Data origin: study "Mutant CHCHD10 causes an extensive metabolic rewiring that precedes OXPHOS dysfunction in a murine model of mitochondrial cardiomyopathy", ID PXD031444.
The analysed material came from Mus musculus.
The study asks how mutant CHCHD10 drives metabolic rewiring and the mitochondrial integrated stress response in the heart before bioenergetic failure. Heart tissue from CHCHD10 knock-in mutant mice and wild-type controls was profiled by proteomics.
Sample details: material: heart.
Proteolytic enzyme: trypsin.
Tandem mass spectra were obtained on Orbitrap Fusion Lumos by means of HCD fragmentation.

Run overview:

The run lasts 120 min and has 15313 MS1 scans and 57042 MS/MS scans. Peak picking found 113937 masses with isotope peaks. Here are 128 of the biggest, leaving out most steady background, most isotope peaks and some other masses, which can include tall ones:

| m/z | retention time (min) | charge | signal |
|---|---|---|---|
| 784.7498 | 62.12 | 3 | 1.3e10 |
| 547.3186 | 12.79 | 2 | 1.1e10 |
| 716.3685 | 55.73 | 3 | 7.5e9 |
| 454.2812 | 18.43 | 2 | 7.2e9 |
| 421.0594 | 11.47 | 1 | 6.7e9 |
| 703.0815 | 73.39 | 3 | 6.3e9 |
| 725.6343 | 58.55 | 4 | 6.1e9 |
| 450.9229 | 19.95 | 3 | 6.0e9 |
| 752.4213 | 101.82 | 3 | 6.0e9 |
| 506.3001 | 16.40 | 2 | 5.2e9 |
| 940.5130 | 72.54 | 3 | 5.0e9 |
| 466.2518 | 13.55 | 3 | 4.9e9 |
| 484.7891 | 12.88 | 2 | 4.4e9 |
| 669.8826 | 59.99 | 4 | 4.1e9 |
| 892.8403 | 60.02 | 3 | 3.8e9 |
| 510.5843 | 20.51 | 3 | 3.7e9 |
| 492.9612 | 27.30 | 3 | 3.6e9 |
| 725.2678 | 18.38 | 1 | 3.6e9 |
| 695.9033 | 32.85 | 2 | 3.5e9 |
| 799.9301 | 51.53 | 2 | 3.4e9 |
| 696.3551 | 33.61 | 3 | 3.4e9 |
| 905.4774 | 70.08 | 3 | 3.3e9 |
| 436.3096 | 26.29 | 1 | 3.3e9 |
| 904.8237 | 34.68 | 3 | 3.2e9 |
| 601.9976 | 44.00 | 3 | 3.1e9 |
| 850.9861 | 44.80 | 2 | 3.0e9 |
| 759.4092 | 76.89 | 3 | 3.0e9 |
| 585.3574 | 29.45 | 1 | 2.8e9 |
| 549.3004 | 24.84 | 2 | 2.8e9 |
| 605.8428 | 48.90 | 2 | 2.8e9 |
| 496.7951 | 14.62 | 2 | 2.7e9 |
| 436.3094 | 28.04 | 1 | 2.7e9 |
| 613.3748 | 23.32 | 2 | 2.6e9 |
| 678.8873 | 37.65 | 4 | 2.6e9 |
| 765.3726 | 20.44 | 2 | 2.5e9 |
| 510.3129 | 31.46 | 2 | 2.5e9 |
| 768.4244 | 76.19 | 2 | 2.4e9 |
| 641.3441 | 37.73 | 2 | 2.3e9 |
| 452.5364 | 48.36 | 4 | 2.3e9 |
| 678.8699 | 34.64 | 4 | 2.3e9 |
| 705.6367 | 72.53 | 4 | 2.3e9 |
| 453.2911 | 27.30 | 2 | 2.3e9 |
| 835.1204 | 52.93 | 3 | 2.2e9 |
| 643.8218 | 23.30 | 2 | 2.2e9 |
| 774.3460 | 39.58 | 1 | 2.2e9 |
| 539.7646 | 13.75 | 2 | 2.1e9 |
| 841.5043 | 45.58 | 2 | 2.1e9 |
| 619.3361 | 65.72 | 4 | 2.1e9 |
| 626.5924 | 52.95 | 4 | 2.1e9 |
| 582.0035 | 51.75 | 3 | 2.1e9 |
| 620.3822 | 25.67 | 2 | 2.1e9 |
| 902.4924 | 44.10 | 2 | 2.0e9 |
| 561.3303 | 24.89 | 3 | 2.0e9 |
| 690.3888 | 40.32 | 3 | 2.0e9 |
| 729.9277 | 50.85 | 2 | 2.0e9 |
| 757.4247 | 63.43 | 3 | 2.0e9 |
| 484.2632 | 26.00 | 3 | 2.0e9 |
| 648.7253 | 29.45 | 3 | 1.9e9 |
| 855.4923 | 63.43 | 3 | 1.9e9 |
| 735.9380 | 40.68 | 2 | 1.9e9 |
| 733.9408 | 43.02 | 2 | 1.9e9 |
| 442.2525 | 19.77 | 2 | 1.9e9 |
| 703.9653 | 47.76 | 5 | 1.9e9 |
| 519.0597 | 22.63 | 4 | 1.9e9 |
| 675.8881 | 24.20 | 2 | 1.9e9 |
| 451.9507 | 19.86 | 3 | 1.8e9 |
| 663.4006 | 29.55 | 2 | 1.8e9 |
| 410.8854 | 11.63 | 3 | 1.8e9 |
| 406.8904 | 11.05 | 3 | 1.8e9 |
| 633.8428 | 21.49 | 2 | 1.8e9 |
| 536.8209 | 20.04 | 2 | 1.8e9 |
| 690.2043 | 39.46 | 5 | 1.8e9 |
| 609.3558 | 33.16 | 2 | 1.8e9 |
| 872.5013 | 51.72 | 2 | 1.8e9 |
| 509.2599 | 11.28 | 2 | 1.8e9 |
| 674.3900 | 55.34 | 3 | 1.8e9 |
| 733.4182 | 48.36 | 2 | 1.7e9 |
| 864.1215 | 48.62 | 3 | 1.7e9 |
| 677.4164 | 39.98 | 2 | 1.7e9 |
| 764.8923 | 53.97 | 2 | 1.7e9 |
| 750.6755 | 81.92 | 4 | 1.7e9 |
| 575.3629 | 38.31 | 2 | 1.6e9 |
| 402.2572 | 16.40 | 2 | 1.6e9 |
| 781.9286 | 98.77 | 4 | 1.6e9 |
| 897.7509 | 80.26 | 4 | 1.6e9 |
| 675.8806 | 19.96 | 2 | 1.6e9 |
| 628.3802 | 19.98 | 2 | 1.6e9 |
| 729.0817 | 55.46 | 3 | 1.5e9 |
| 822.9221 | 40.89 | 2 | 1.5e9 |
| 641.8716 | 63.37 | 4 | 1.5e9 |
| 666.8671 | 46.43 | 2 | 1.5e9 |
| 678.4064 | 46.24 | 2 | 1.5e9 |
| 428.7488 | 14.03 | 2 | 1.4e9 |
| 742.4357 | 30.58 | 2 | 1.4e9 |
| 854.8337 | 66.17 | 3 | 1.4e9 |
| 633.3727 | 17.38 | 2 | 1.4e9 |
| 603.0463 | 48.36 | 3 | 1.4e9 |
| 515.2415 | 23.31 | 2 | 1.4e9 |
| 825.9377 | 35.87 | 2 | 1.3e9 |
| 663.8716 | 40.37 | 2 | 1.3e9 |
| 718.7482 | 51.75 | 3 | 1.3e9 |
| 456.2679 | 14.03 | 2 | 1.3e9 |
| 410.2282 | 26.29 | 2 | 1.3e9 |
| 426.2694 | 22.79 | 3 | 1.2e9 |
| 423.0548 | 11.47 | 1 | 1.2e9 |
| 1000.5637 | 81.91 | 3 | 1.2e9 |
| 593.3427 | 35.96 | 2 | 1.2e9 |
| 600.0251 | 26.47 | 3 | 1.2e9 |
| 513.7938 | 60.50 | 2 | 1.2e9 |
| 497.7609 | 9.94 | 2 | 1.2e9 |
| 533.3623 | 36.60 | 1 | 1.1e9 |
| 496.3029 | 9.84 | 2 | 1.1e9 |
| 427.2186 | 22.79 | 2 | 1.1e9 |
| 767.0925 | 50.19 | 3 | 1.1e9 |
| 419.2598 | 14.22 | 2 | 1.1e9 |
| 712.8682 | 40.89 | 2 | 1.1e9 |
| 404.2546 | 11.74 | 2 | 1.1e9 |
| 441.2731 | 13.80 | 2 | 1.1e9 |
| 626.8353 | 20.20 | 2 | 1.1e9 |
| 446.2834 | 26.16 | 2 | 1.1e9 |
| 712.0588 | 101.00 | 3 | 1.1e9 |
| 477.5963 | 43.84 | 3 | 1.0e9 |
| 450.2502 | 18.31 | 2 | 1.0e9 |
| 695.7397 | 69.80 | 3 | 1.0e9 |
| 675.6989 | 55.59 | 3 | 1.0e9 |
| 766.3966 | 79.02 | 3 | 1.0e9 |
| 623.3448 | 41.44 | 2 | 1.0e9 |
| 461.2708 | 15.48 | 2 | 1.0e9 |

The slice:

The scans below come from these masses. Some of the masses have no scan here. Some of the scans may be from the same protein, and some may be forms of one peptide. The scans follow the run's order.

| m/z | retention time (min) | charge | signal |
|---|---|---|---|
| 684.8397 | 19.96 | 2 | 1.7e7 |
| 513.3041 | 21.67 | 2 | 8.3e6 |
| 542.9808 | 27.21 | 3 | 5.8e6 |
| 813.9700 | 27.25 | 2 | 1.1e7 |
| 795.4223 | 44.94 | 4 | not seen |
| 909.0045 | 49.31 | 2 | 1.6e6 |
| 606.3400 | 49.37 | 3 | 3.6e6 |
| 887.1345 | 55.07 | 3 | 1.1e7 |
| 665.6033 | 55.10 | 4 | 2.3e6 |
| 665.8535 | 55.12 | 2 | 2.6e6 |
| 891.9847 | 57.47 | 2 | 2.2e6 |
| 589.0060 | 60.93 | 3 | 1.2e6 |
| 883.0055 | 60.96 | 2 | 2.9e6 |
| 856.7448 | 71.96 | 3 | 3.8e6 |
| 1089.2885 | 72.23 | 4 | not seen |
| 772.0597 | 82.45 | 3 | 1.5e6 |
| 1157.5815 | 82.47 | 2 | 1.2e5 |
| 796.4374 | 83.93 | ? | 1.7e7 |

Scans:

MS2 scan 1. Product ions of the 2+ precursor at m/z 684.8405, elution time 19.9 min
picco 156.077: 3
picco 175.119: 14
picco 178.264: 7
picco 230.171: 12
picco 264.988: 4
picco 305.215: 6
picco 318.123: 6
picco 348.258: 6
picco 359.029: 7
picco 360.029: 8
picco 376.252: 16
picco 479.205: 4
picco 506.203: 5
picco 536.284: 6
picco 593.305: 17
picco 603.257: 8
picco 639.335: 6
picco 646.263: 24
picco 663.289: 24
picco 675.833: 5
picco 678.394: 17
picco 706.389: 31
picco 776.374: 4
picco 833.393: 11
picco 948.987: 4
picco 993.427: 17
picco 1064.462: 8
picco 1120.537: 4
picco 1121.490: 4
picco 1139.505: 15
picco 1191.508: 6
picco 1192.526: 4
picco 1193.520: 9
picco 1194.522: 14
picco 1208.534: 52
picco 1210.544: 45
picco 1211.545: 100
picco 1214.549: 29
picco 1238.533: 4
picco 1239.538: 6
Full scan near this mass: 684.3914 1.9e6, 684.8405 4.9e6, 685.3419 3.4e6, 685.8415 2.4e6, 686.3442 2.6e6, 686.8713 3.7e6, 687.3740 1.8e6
Identified fragments:
175.119,y1
305.215,tag ion
318.123,y2-NH3
348.258,a1
376.252,b1
479.205,y4
536.284,b2
593.305,b3
646.263,y6-NH3
663.289,y6
675.833,p-H2O^2
678.394,a4
706.389,b4
776.374,y7
833.393,y8
993.427,y9
Match: (+304.21)-AC(+57.02)GLPSGSC(+57.02)R
Match confidence: 99%
Protein: Methionine-R-sulfoxide reductase B3, mitochondrial (Msrb3, Q8BU85)

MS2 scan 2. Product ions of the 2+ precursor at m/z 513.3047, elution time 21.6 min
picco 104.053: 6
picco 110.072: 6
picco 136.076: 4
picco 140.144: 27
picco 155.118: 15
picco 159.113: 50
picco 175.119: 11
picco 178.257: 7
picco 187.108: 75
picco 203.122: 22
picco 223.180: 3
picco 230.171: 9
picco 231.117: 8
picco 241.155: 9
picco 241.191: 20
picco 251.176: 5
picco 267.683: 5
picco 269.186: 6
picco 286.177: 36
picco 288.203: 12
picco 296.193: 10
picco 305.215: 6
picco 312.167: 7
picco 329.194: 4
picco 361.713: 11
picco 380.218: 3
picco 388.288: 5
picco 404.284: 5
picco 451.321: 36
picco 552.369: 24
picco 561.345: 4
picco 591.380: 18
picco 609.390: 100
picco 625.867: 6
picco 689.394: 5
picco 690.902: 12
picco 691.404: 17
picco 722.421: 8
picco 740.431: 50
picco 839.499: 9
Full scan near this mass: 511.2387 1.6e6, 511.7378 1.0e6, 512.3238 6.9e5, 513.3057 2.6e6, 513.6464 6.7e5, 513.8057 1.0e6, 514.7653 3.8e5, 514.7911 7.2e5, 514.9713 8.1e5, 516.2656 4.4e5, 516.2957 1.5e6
Identified fragments:
104.053,imm M
159.113,a2
187.108,b2
203.122,int(VM-CO)
231.117,int(VM)
286.177,b3
305.215,tag ion
361.713,y4-H2O^2
451.321,y1
552.369,y2
591.380,y3-H2O
609.390,y3
722.421,y4-H2O
740.431,y4
839.499,y5
Match: SVVMGTK(+304.21)
Match confidence: 98%
Protein: Perilipin-4 (Plin4, O88492)

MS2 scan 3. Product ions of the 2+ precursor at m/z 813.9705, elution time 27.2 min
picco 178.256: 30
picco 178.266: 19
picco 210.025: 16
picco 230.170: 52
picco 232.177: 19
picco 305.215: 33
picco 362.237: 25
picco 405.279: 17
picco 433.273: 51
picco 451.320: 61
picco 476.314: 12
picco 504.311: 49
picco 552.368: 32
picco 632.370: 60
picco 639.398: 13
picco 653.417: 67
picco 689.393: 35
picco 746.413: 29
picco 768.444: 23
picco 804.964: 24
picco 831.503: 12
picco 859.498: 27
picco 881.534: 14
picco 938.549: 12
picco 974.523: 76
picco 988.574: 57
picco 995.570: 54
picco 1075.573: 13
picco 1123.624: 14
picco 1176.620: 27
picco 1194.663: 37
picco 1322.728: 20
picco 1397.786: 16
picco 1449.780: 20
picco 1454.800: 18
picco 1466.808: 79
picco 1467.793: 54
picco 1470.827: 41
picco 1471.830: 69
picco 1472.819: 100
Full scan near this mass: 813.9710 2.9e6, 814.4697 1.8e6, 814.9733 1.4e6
Identified fragments:
305.215,tag ion
362.237,b1
405.279,a2
433.273,b2
451.320,y1
476.314,a3
504.311,b3
552.368,y2
632.370,b4
653.417,y3
689.393,b5
746.413,b6
768.444,y4
804.964,p-H2O^2
831.503,a7
859.498,b7
881.534,y5
938.549,y6
974.523,b8
995.570,y7
1075.573,b9
1123.624,y8
1176.620,b10
1194.663,y9
Match: (+304.21)-GAAQGGLDTTK(+304.21)
Match confidence: 99%
Protein: Perilipin-4 (Plin4, O88492)

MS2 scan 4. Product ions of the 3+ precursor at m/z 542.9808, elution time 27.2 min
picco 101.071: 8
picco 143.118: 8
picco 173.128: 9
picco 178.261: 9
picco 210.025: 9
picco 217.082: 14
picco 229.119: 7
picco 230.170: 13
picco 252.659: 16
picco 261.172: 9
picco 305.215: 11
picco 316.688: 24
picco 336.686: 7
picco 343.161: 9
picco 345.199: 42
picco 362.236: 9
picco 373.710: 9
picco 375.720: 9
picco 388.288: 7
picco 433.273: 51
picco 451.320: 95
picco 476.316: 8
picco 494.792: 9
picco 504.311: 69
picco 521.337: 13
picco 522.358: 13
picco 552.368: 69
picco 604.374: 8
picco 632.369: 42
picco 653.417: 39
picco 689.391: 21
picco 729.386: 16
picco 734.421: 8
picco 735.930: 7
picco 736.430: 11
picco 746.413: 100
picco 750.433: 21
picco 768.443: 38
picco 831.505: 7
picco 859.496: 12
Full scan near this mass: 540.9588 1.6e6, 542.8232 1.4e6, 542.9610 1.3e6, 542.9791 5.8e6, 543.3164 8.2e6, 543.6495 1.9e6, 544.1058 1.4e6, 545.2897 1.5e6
Same neutral mass as scan 3, in a different charge state and at about the same time. The peaks in common include scan 3's b4, b5, b6, b7, y1, y2, y3 and y4.
Identified fragments:
101.071,imm Q
217.082,int(DT)
229.119,int(LD)
305.215,tag ion
343.161,int(GGLD)
362.236,b1
375.720,y4-H2O^2
433.273,b2
451.320,y1
476.316,a3
504.311,b3
552.368,y2
604.374,a4
632.369,b4
653.417,y3
689.391,b5
729.386,b6-NH3
746.413,b6
750.433,y4-H2O
768.443,y4
831.505,a7
859.496,b7
Match: (+304.21)-GAAQGGLDTTK(+304.21)
Match confidence: 99%
Protein: Perilipin-4 (Plin4, O88492)

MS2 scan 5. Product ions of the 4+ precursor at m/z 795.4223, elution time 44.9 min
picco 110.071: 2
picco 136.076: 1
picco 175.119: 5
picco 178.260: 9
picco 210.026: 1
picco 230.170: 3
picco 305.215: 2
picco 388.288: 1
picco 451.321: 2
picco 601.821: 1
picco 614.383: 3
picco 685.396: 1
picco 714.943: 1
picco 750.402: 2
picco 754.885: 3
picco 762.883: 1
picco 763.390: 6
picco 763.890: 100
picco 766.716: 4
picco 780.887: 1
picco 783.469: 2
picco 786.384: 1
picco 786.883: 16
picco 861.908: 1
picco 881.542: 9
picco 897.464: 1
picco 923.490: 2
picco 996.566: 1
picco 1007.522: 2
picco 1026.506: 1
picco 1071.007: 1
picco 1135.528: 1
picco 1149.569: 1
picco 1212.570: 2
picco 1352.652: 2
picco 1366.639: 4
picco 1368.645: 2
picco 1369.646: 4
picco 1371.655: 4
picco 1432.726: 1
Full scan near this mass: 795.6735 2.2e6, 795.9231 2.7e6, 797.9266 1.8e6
Identified fragments:
110.071,imm H
136.076,imm Y
305.215,tag ion
451.321,y1
614.383,y2
714.943,y7^2
750.402,b5
766.716,b15^3
783.469,y8^2
881.542,y5
897.464,b6
996.566,y6
1026.506,b7
1149.569,b15^2
1212.570,b9
Match: (+304.21)-GTESAFEGEYTHHK(+304.21)DPGIYK(+304.21)
Match confidence: 99%
Protein: Methionine-R-sulfoxide reductase B3, mitochondrial (Msrb3, Q8BU85)

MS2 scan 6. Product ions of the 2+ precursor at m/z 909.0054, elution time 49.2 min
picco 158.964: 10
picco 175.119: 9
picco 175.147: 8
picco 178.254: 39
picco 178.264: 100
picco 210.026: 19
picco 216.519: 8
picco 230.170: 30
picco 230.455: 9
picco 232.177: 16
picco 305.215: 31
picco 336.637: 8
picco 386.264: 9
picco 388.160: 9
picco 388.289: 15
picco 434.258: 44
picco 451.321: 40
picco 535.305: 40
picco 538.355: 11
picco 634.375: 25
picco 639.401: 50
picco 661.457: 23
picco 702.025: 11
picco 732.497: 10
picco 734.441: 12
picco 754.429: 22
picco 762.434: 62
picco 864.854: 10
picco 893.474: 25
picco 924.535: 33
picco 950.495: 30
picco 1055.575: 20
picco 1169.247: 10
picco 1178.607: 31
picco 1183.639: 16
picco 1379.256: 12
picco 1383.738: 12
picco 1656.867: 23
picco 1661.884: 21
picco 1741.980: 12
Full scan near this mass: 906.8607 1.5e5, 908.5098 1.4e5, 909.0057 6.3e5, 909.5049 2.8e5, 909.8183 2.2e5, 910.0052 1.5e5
Identified fragments:
305.215,tag ion
434.258,b1
451.321,y1
535.305,b2
538.355,y2
634.375,b3
639.401,y3
734.441,a4
754.429,y4
762.434,b4
893.474,b5
924.535,y6
950.495,b6
1055.575,y7
1178.607,b8
1183.639,y8
Match: (+304.21)-ETVQMGLDTSK(+304.21)
Match confidence: 99%
Protein: Perilipin-4 (Plin4, O88492)

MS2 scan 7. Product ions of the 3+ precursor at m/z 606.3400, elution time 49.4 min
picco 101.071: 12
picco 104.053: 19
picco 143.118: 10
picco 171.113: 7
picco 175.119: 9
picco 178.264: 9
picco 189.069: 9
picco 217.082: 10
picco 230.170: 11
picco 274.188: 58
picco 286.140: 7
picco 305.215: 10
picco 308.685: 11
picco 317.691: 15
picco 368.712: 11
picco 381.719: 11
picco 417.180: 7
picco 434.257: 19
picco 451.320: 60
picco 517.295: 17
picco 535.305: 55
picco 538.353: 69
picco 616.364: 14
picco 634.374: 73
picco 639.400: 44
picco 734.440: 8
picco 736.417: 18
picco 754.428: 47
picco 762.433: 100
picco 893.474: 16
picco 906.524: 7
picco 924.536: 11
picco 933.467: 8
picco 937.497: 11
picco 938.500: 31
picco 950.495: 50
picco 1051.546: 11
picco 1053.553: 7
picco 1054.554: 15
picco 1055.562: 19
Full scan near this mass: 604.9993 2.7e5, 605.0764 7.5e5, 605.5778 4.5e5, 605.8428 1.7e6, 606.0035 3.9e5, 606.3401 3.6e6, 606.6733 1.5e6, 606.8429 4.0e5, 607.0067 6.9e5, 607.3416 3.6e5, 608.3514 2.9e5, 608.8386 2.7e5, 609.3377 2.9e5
Same neutral mass as scan 6, in a different charge state and at about the same time. Shared peaks include scan 6's b4, b5, b6, y1, y2, y3, y4 and y6.
Identified fragments:
101.071,imm Q
104.053,imm M
143.118,int(GL-CO)
171.113,int(GL)
189.069,int(MG)
217.082,int(DT)
286.140,int(GLD)
305.215,tag ion
368.712,y4-H2O^2
417.180,int(MGLD)
434.257,b1
451.320,y1
517.295,b2-H2O
535.305,b2
538.353,y2
616.364,b3-H2O
634.374,b3
639.400,y3
734.440,a4
736.417,y4-H2O
754.428,y4
762.433,b4
893.474,b5
906.524,y6-H2O
924.536,y6
933.467,b6-NH3
950.495,b6
Match: (+304.21)-ETVQMGLDTSK(+304.21)
Match confidence: 99%
Protein: Perilipin-4 (Plin4, O88492)

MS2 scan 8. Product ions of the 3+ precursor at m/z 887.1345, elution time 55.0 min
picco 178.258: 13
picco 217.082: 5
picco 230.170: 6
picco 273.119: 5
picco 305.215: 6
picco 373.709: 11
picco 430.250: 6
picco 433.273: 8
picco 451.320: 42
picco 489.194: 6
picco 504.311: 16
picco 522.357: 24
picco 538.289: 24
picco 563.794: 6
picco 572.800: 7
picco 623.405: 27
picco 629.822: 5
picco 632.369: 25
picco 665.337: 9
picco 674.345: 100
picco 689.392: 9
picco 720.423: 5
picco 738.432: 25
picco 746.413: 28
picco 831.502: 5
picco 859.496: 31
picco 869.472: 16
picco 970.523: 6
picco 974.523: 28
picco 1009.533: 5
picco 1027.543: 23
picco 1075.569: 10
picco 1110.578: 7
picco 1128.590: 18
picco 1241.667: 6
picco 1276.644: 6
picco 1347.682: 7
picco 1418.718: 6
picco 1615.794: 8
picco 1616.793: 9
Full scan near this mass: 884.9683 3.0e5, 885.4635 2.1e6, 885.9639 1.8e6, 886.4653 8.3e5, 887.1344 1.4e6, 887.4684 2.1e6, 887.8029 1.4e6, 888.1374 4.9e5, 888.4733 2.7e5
Identified fragments:
217.082,int(DT)
273.119,int(SNA)
305.215,tag ion
433.273,b2
451.320,y1
504.311,b3
522.357,y2
623.405,y3
632.369,b4
689.392,b5
720.423,y4-H2O
738.432,y4
746.413,b6
831.502,a7
859.496,b7
869.472,y5
970.523,y6
974.523,b8
1009.533,y7-H2O
1027.543,y7
1075.569,b9
1110.578,y8-H2O
1128.590,y8
1241.667,y9
1276.644,b11
1347.682,b12
1418.718,b13
Match: (+304.21)-GAAQGGLDTSNAALTGTMDTAK(+304.21)
Match confidence: 99%
Protein: Perilipin-4 (Plin4, O88492)

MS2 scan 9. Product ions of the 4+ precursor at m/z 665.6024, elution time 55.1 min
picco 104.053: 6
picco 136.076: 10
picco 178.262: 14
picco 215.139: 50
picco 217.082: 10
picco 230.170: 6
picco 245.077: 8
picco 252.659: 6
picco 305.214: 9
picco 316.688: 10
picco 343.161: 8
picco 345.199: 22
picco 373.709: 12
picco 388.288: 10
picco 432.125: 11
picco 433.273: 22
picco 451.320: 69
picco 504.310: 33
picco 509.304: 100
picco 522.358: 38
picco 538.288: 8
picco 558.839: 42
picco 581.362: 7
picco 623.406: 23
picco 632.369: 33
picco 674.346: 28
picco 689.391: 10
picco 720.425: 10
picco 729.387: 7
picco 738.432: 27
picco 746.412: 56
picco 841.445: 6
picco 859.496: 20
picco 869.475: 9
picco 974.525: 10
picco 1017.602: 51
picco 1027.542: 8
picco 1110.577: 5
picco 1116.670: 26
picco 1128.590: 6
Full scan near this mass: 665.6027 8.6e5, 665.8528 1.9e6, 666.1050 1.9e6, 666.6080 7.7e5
Same neutral mass as scan 8, in a different charge state and at about the same time. Shared peaks include that scan's b8, y1, y2, y3, y4, y5, y7 and y8.
Identified fragments:
104.053,imm M
215.139,int(LT)
217.082,int(DT)
305.214,tag ion
343.161,int(GGLD)
433.273,b2
451.320,y1
504.310,b3
522.358,y2
623.406,y3
632.369,b4
689.391,b5
720.425,y4-H2O
729.387,b6-NH3
738.432,y4
746.412,b6
859.496,b7
869.475,y5
974.525,b8
1027.542,y7
1110.577,y8-H2O
1128.590,y8
Match: (+304.21)-GAAQGGLDTSNAALTGTMDTAK(+304.21)
Match confidence: 99%
Protein: Perilipin-4 (Plin4, O88492)

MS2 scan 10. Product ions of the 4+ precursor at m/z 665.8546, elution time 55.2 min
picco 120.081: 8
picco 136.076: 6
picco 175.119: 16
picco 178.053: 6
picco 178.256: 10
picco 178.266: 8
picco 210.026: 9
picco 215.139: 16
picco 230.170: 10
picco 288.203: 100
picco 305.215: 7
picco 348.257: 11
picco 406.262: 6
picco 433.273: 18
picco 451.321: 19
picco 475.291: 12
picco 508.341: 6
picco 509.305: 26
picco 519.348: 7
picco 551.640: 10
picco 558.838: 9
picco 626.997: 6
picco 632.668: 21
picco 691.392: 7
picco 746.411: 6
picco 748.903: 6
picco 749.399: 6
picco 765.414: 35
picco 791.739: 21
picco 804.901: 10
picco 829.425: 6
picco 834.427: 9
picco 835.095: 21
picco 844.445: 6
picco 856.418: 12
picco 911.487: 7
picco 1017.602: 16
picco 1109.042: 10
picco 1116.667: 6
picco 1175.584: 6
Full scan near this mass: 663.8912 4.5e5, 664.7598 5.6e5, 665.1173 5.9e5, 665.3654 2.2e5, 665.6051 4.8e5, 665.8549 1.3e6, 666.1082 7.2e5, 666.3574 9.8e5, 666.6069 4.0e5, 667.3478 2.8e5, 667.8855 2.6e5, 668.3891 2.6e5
Identified fragments:
305.215,tag ion
433.273,b2
451.321,y1
746.411,b6
749.399,y12^2
834.427,y14-H2O^2
Match: (+304.21)-GAAQGGLDTSNAALTGTMDTAK(+304.21) via the M+1 peak
Match confidence: 60%
Protein: Perilipin-4 (Plin4, O88492), if the peptide is right

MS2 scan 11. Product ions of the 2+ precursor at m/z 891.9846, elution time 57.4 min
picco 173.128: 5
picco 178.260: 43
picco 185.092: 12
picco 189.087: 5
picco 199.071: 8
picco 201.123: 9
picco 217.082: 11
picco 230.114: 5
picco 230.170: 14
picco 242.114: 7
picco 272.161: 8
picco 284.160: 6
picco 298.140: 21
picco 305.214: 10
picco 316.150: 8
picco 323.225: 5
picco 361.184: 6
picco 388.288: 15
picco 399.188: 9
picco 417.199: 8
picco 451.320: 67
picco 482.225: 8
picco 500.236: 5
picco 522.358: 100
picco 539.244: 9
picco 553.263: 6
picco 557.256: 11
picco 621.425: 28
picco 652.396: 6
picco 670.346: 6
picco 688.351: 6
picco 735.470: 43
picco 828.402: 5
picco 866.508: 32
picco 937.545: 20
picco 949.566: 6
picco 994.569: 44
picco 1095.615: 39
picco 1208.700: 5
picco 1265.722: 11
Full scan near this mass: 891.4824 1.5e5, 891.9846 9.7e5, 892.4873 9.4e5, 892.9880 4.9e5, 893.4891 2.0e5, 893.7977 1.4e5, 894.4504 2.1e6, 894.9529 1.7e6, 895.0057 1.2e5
Identified fragments:
173.128,int(TV-CO)
189.087,a2
199.071,b2-H2O
201.123,int(TV)
217.082,b2
230.114,int(TGA)
272.161,int(TGL)
298.140,b3-H2O
305.214,tag ion
316.150,b3
399.188,b4-H2O
417.199,b4
451.320,y1
500.236,b5-H2O
522.358,y2
557.256,b6-H2O
621.425,y3
670.346,b7-H2O
688.351,b7
735.470,y4
828.402,b9-H2O
866.508,y5
937.545,y6
994.569,y7
1095.615,y8
1208.700,y9
1265.722,y10
Match: DTVTTGLTGAMNVAK(+304.21)
Match confidence: 99%
Protein: Perilipin-4 (Plin4, O88492)

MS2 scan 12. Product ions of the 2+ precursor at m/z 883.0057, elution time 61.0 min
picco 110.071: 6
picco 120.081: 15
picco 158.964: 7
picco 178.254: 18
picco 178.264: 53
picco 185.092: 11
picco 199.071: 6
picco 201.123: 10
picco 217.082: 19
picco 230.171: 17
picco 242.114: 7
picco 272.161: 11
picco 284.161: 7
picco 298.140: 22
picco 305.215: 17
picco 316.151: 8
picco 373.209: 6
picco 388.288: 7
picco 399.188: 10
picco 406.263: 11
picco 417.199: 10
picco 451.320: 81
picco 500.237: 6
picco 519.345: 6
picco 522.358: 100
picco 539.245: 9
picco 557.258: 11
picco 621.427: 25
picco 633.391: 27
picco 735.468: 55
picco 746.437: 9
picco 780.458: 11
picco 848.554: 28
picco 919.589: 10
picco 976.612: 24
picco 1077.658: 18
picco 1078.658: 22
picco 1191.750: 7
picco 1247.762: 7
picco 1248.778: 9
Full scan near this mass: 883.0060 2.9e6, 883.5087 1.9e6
Identified fragments:
199.071,b2-H2O
201.123,int(TV)
217.082,b2
272.161,int(TGL)
298.140,b3-H2O
305.215,tag ion
316.151,b3
373.209,int(TTGL)
399.188,b4-H2O
417.199,b4
451.320,y1
500.237,b5-H2O
522.358,y2
557.258,b6-H2O
621.427,y3
735.468,y4
848.554,y5
919.589,y6
976.612,y7
1077.658,y8
1078.658,y8 M+1
1247.762,y10
Match: DTVTTGLTGALNVAK(+304.21)
Match confidence: 50%
Other candidates: DTVTTGLTGAINVAK(+304.21) (prob. 50%)
Leucine and isoleucine cannot be told apart here.
Protein: Perilipin-4 (Plin4, O88492)

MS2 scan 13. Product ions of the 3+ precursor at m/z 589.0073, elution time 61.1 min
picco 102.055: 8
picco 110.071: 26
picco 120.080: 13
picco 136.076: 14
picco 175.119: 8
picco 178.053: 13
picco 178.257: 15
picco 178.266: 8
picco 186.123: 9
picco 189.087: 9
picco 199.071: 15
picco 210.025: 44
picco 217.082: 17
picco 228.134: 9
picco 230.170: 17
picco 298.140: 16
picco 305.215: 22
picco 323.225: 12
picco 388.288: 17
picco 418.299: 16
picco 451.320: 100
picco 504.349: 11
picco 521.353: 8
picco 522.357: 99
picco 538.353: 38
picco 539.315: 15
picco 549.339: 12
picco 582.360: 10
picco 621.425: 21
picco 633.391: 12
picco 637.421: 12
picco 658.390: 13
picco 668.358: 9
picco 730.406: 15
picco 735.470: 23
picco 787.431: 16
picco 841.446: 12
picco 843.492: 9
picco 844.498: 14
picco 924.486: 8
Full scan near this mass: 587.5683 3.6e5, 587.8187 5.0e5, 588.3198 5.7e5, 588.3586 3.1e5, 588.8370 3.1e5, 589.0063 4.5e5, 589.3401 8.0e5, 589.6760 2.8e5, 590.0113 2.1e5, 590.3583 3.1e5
Identified fragments:
189.087,a2
199.071,b2-H2O
217.082,b2
298.140,b3-H2O
305.215,tag ion
451.320,y1
504.349,y2-H2O
522.357,y2
621.425,y3
735.470,y4
Match: DTVTTGLTGALNVAK(+304.21)
Match confidence: 45%
Other candidates: DTVTTGLTGAINVAK(+304.21) (prob. 45%)
Leucine and isoleucine cannot be told apart here.
Protein: Perilipin-4 (Plin4, O88492)

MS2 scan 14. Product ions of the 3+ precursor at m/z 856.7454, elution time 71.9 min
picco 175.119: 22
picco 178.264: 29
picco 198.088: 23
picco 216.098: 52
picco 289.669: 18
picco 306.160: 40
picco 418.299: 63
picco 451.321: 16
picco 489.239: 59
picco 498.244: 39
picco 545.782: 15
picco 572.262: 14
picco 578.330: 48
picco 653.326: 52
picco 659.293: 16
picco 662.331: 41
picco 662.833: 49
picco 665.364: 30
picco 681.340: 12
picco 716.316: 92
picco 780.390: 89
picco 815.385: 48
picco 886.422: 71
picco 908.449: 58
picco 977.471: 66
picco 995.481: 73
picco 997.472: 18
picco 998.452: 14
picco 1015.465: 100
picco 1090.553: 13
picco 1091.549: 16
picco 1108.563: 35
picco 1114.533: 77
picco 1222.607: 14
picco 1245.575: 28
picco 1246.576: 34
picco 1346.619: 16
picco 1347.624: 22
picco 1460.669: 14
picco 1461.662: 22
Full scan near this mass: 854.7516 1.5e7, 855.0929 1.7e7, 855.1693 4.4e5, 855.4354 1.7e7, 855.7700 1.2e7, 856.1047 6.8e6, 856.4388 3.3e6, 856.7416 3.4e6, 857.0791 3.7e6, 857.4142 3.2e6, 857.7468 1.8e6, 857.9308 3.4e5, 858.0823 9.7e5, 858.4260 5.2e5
Identified fragments:
175.119,y1
198.088,int(QS-H2O)
216.098,int(QS)
306.160,y2
418.299,b1
572.262,y4
578.330,b2
659.293,y5
665.364,b3
716.316,y6
780.390,b4
815.385,y7
886.422,y8
908.449,b5
977.471,b6-H2O
995.481,b6
1015.465,y9
1090.553,b7-H2O
1091.549,b7-H2O M+1
1108.563,b7
1114.533,y10
1222.607,b8
1245.575,y11
1246.576,y11 M+1
1346.619,y12
1347.624,y12 M+1
1460.669,y13
1461.662,y13 M+1
Match: (+304.21)-LC(+57.02)SDQSLNTMVEAVGSHEMR
Match confidence: 99%
Protein: Perilipin-4 (Plin4, O88492)

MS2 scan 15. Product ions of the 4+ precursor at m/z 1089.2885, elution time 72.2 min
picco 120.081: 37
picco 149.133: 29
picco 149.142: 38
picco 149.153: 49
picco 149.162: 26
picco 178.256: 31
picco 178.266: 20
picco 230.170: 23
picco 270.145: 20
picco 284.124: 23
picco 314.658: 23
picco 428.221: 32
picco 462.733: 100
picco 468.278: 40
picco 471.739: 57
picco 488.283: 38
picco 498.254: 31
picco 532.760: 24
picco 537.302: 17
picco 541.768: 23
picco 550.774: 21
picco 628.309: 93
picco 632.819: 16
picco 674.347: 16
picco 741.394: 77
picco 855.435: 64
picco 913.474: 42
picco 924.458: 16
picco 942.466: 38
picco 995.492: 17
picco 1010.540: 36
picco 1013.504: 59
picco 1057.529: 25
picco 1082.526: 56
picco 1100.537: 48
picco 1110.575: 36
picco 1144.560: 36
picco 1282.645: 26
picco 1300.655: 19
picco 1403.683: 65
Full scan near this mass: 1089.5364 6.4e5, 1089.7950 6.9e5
Identified fragments:
120.081,imm F
270.145,int(TPA)
284.124,int(PAD)
468.278,b1
488.283,y4
628.309,b2
674.347,y6
741.394,b3
855.435,b4
913.474,y9
924.458,b5-H2O
942.466,b5
995.492,b6-H2O
1010.540,y18^2
1013.504,b6
1057.529,y11
1082.526,b7-H2O
1100.537,b7
1110.575,y20^2
1144.560,y12
1282.645,b9-H2O
1300.655,b9
1403.683,y26^2
Match: (+304.21)-YC(+57.02)INSASLSFTPADSSEAEGSGIK(+304.21)ESGSPAAADRAEL
Match confidence: 90%
Protein: Methionine-R-sulfoxide reductase B3, mitochondrial (Msrb3, Q8BU85)

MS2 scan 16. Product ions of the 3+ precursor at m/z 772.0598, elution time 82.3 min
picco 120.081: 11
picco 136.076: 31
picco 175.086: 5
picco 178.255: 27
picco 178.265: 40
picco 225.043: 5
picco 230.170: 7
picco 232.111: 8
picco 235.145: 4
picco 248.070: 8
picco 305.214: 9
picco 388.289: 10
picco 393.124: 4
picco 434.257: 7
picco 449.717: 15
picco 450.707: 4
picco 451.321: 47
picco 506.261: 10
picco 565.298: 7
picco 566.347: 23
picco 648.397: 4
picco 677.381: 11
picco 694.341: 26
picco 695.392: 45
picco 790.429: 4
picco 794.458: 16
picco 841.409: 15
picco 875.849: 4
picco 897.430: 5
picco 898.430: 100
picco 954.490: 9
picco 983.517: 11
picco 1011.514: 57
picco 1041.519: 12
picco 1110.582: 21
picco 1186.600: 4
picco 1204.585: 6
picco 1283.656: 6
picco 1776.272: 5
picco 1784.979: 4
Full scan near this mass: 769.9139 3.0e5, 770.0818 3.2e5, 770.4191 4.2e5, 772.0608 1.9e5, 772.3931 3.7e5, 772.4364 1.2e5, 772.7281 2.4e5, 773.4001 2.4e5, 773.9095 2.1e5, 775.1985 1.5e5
Identified fragments:
120.081,imm F
136.076,imm Y
248.070,int(SC(+57.02))
305.214,tag ion
434.257,b1
451.321,y1
565.298,b2
566.347,y2
677.381,y3-H2O
694.341,b3
695.392,y3
794.458,y4
841.409,b4
898.430,b5
954.490,y5
983.517,a6
1011.514,b6
1041.519,y6
1110.582,b7
1204.585,y7
Match: (+304.21)-EMEFGIVYSC(+57.02)VEDK(+304.21)
Match confidence: 99%
Protein: Inositol monophosphatase 1 (Impa1, O55023)

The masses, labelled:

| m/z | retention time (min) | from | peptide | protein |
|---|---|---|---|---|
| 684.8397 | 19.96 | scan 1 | (+304.21)-AC(+57.02)GLPSGSC(+57.02)R | Msrb3 |
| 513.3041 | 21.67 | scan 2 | SVVMGTK(+304.21) | Plin4 |
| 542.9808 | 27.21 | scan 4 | (+304.21)-GAAQGGLDTTK(+304.21) | Plin4 |
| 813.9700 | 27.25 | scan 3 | (+304.21)-GAAQGGLDTTK(+304.21) | Plin4 |
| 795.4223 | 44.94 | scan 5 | (+304.21)-GTESAFEGEYTHHK(+304.21)DPGIYK(+304.21) | Msrb3 |
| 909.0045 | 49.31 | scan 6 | (+304.21)-ETVQMGLDTSK(+304.21) | Plin4 |
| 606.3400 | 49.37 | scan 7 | (+304.21)-ETVQMGLDTSK(+304.21) | Plin4 |
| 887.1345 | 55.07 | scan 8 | (+304.21)-GAAQGGLDTSNAALTGTMDTAK(+304.21) | Plin4 |
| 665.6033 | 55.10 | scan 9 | (+304.21)-GAAQGGLDTSNAALTGTMDTAK(+304.21) | Plin4 |
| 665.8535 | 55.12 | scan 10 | (+304.21)-GAAQGGLDTSNAALTGTMDTAK(+304.21) via the M+1 peak (uncertain) | Plin4, if the peptide is right |
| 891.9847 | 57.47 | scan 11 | DTVTTGLTGAMNVAK(+304.21) | Plin4 |
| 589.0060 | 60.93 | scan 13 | DTVTTGLTGALNVAK(+304.21) (I or L uncertain) | Plin4 |
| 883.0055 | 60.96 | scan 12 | DTVTTGLTGALNVAK(+304.21) (I or L uncertain) | Plin4 |
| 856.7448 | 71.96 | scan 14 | (+304.21)-LC(+57.02)SDQSLNTMVEAVGSHEMR | Plin4 |
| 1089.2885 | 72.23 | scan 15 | (+304.21)-YC(+57.02)INSASLSFTPADSSEAEGSGIK(+304.21)ESGSPAAADRAEL | Msrb3 |
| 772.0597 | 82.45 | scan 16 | (+304.21)-EMEFGIVYSC(+57.02)VEDK(+304.21) | Impa1 |
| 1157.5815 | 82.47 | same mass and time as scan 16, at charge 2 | (+304.21)-EMEFGIVYSC(+57.02)VEDK(+304.21) | Impa1 |
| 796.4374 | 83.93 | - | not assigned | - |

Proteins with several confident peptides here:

- Scans 1, 5 and 15: 3 peptides of Methionine-R-sulfoxide reductase B3, mitochondrial (Msrb3, Q8BU85). These scans cover residues 87-96, 126-145 and 217-253 of its 253 residues.
- Scans 2, 3, 4, 6, 7, 8, 9, 11, 12, 13 and 14: 7 peptides of Perilipin-4 (Plin4, O88492). These scans cover residues 191-197, 264-278, 312-322, 660-674, 972-982, 1005-1026 and 1279-1298 of its 1403 residues. Scan 10 may belong here too.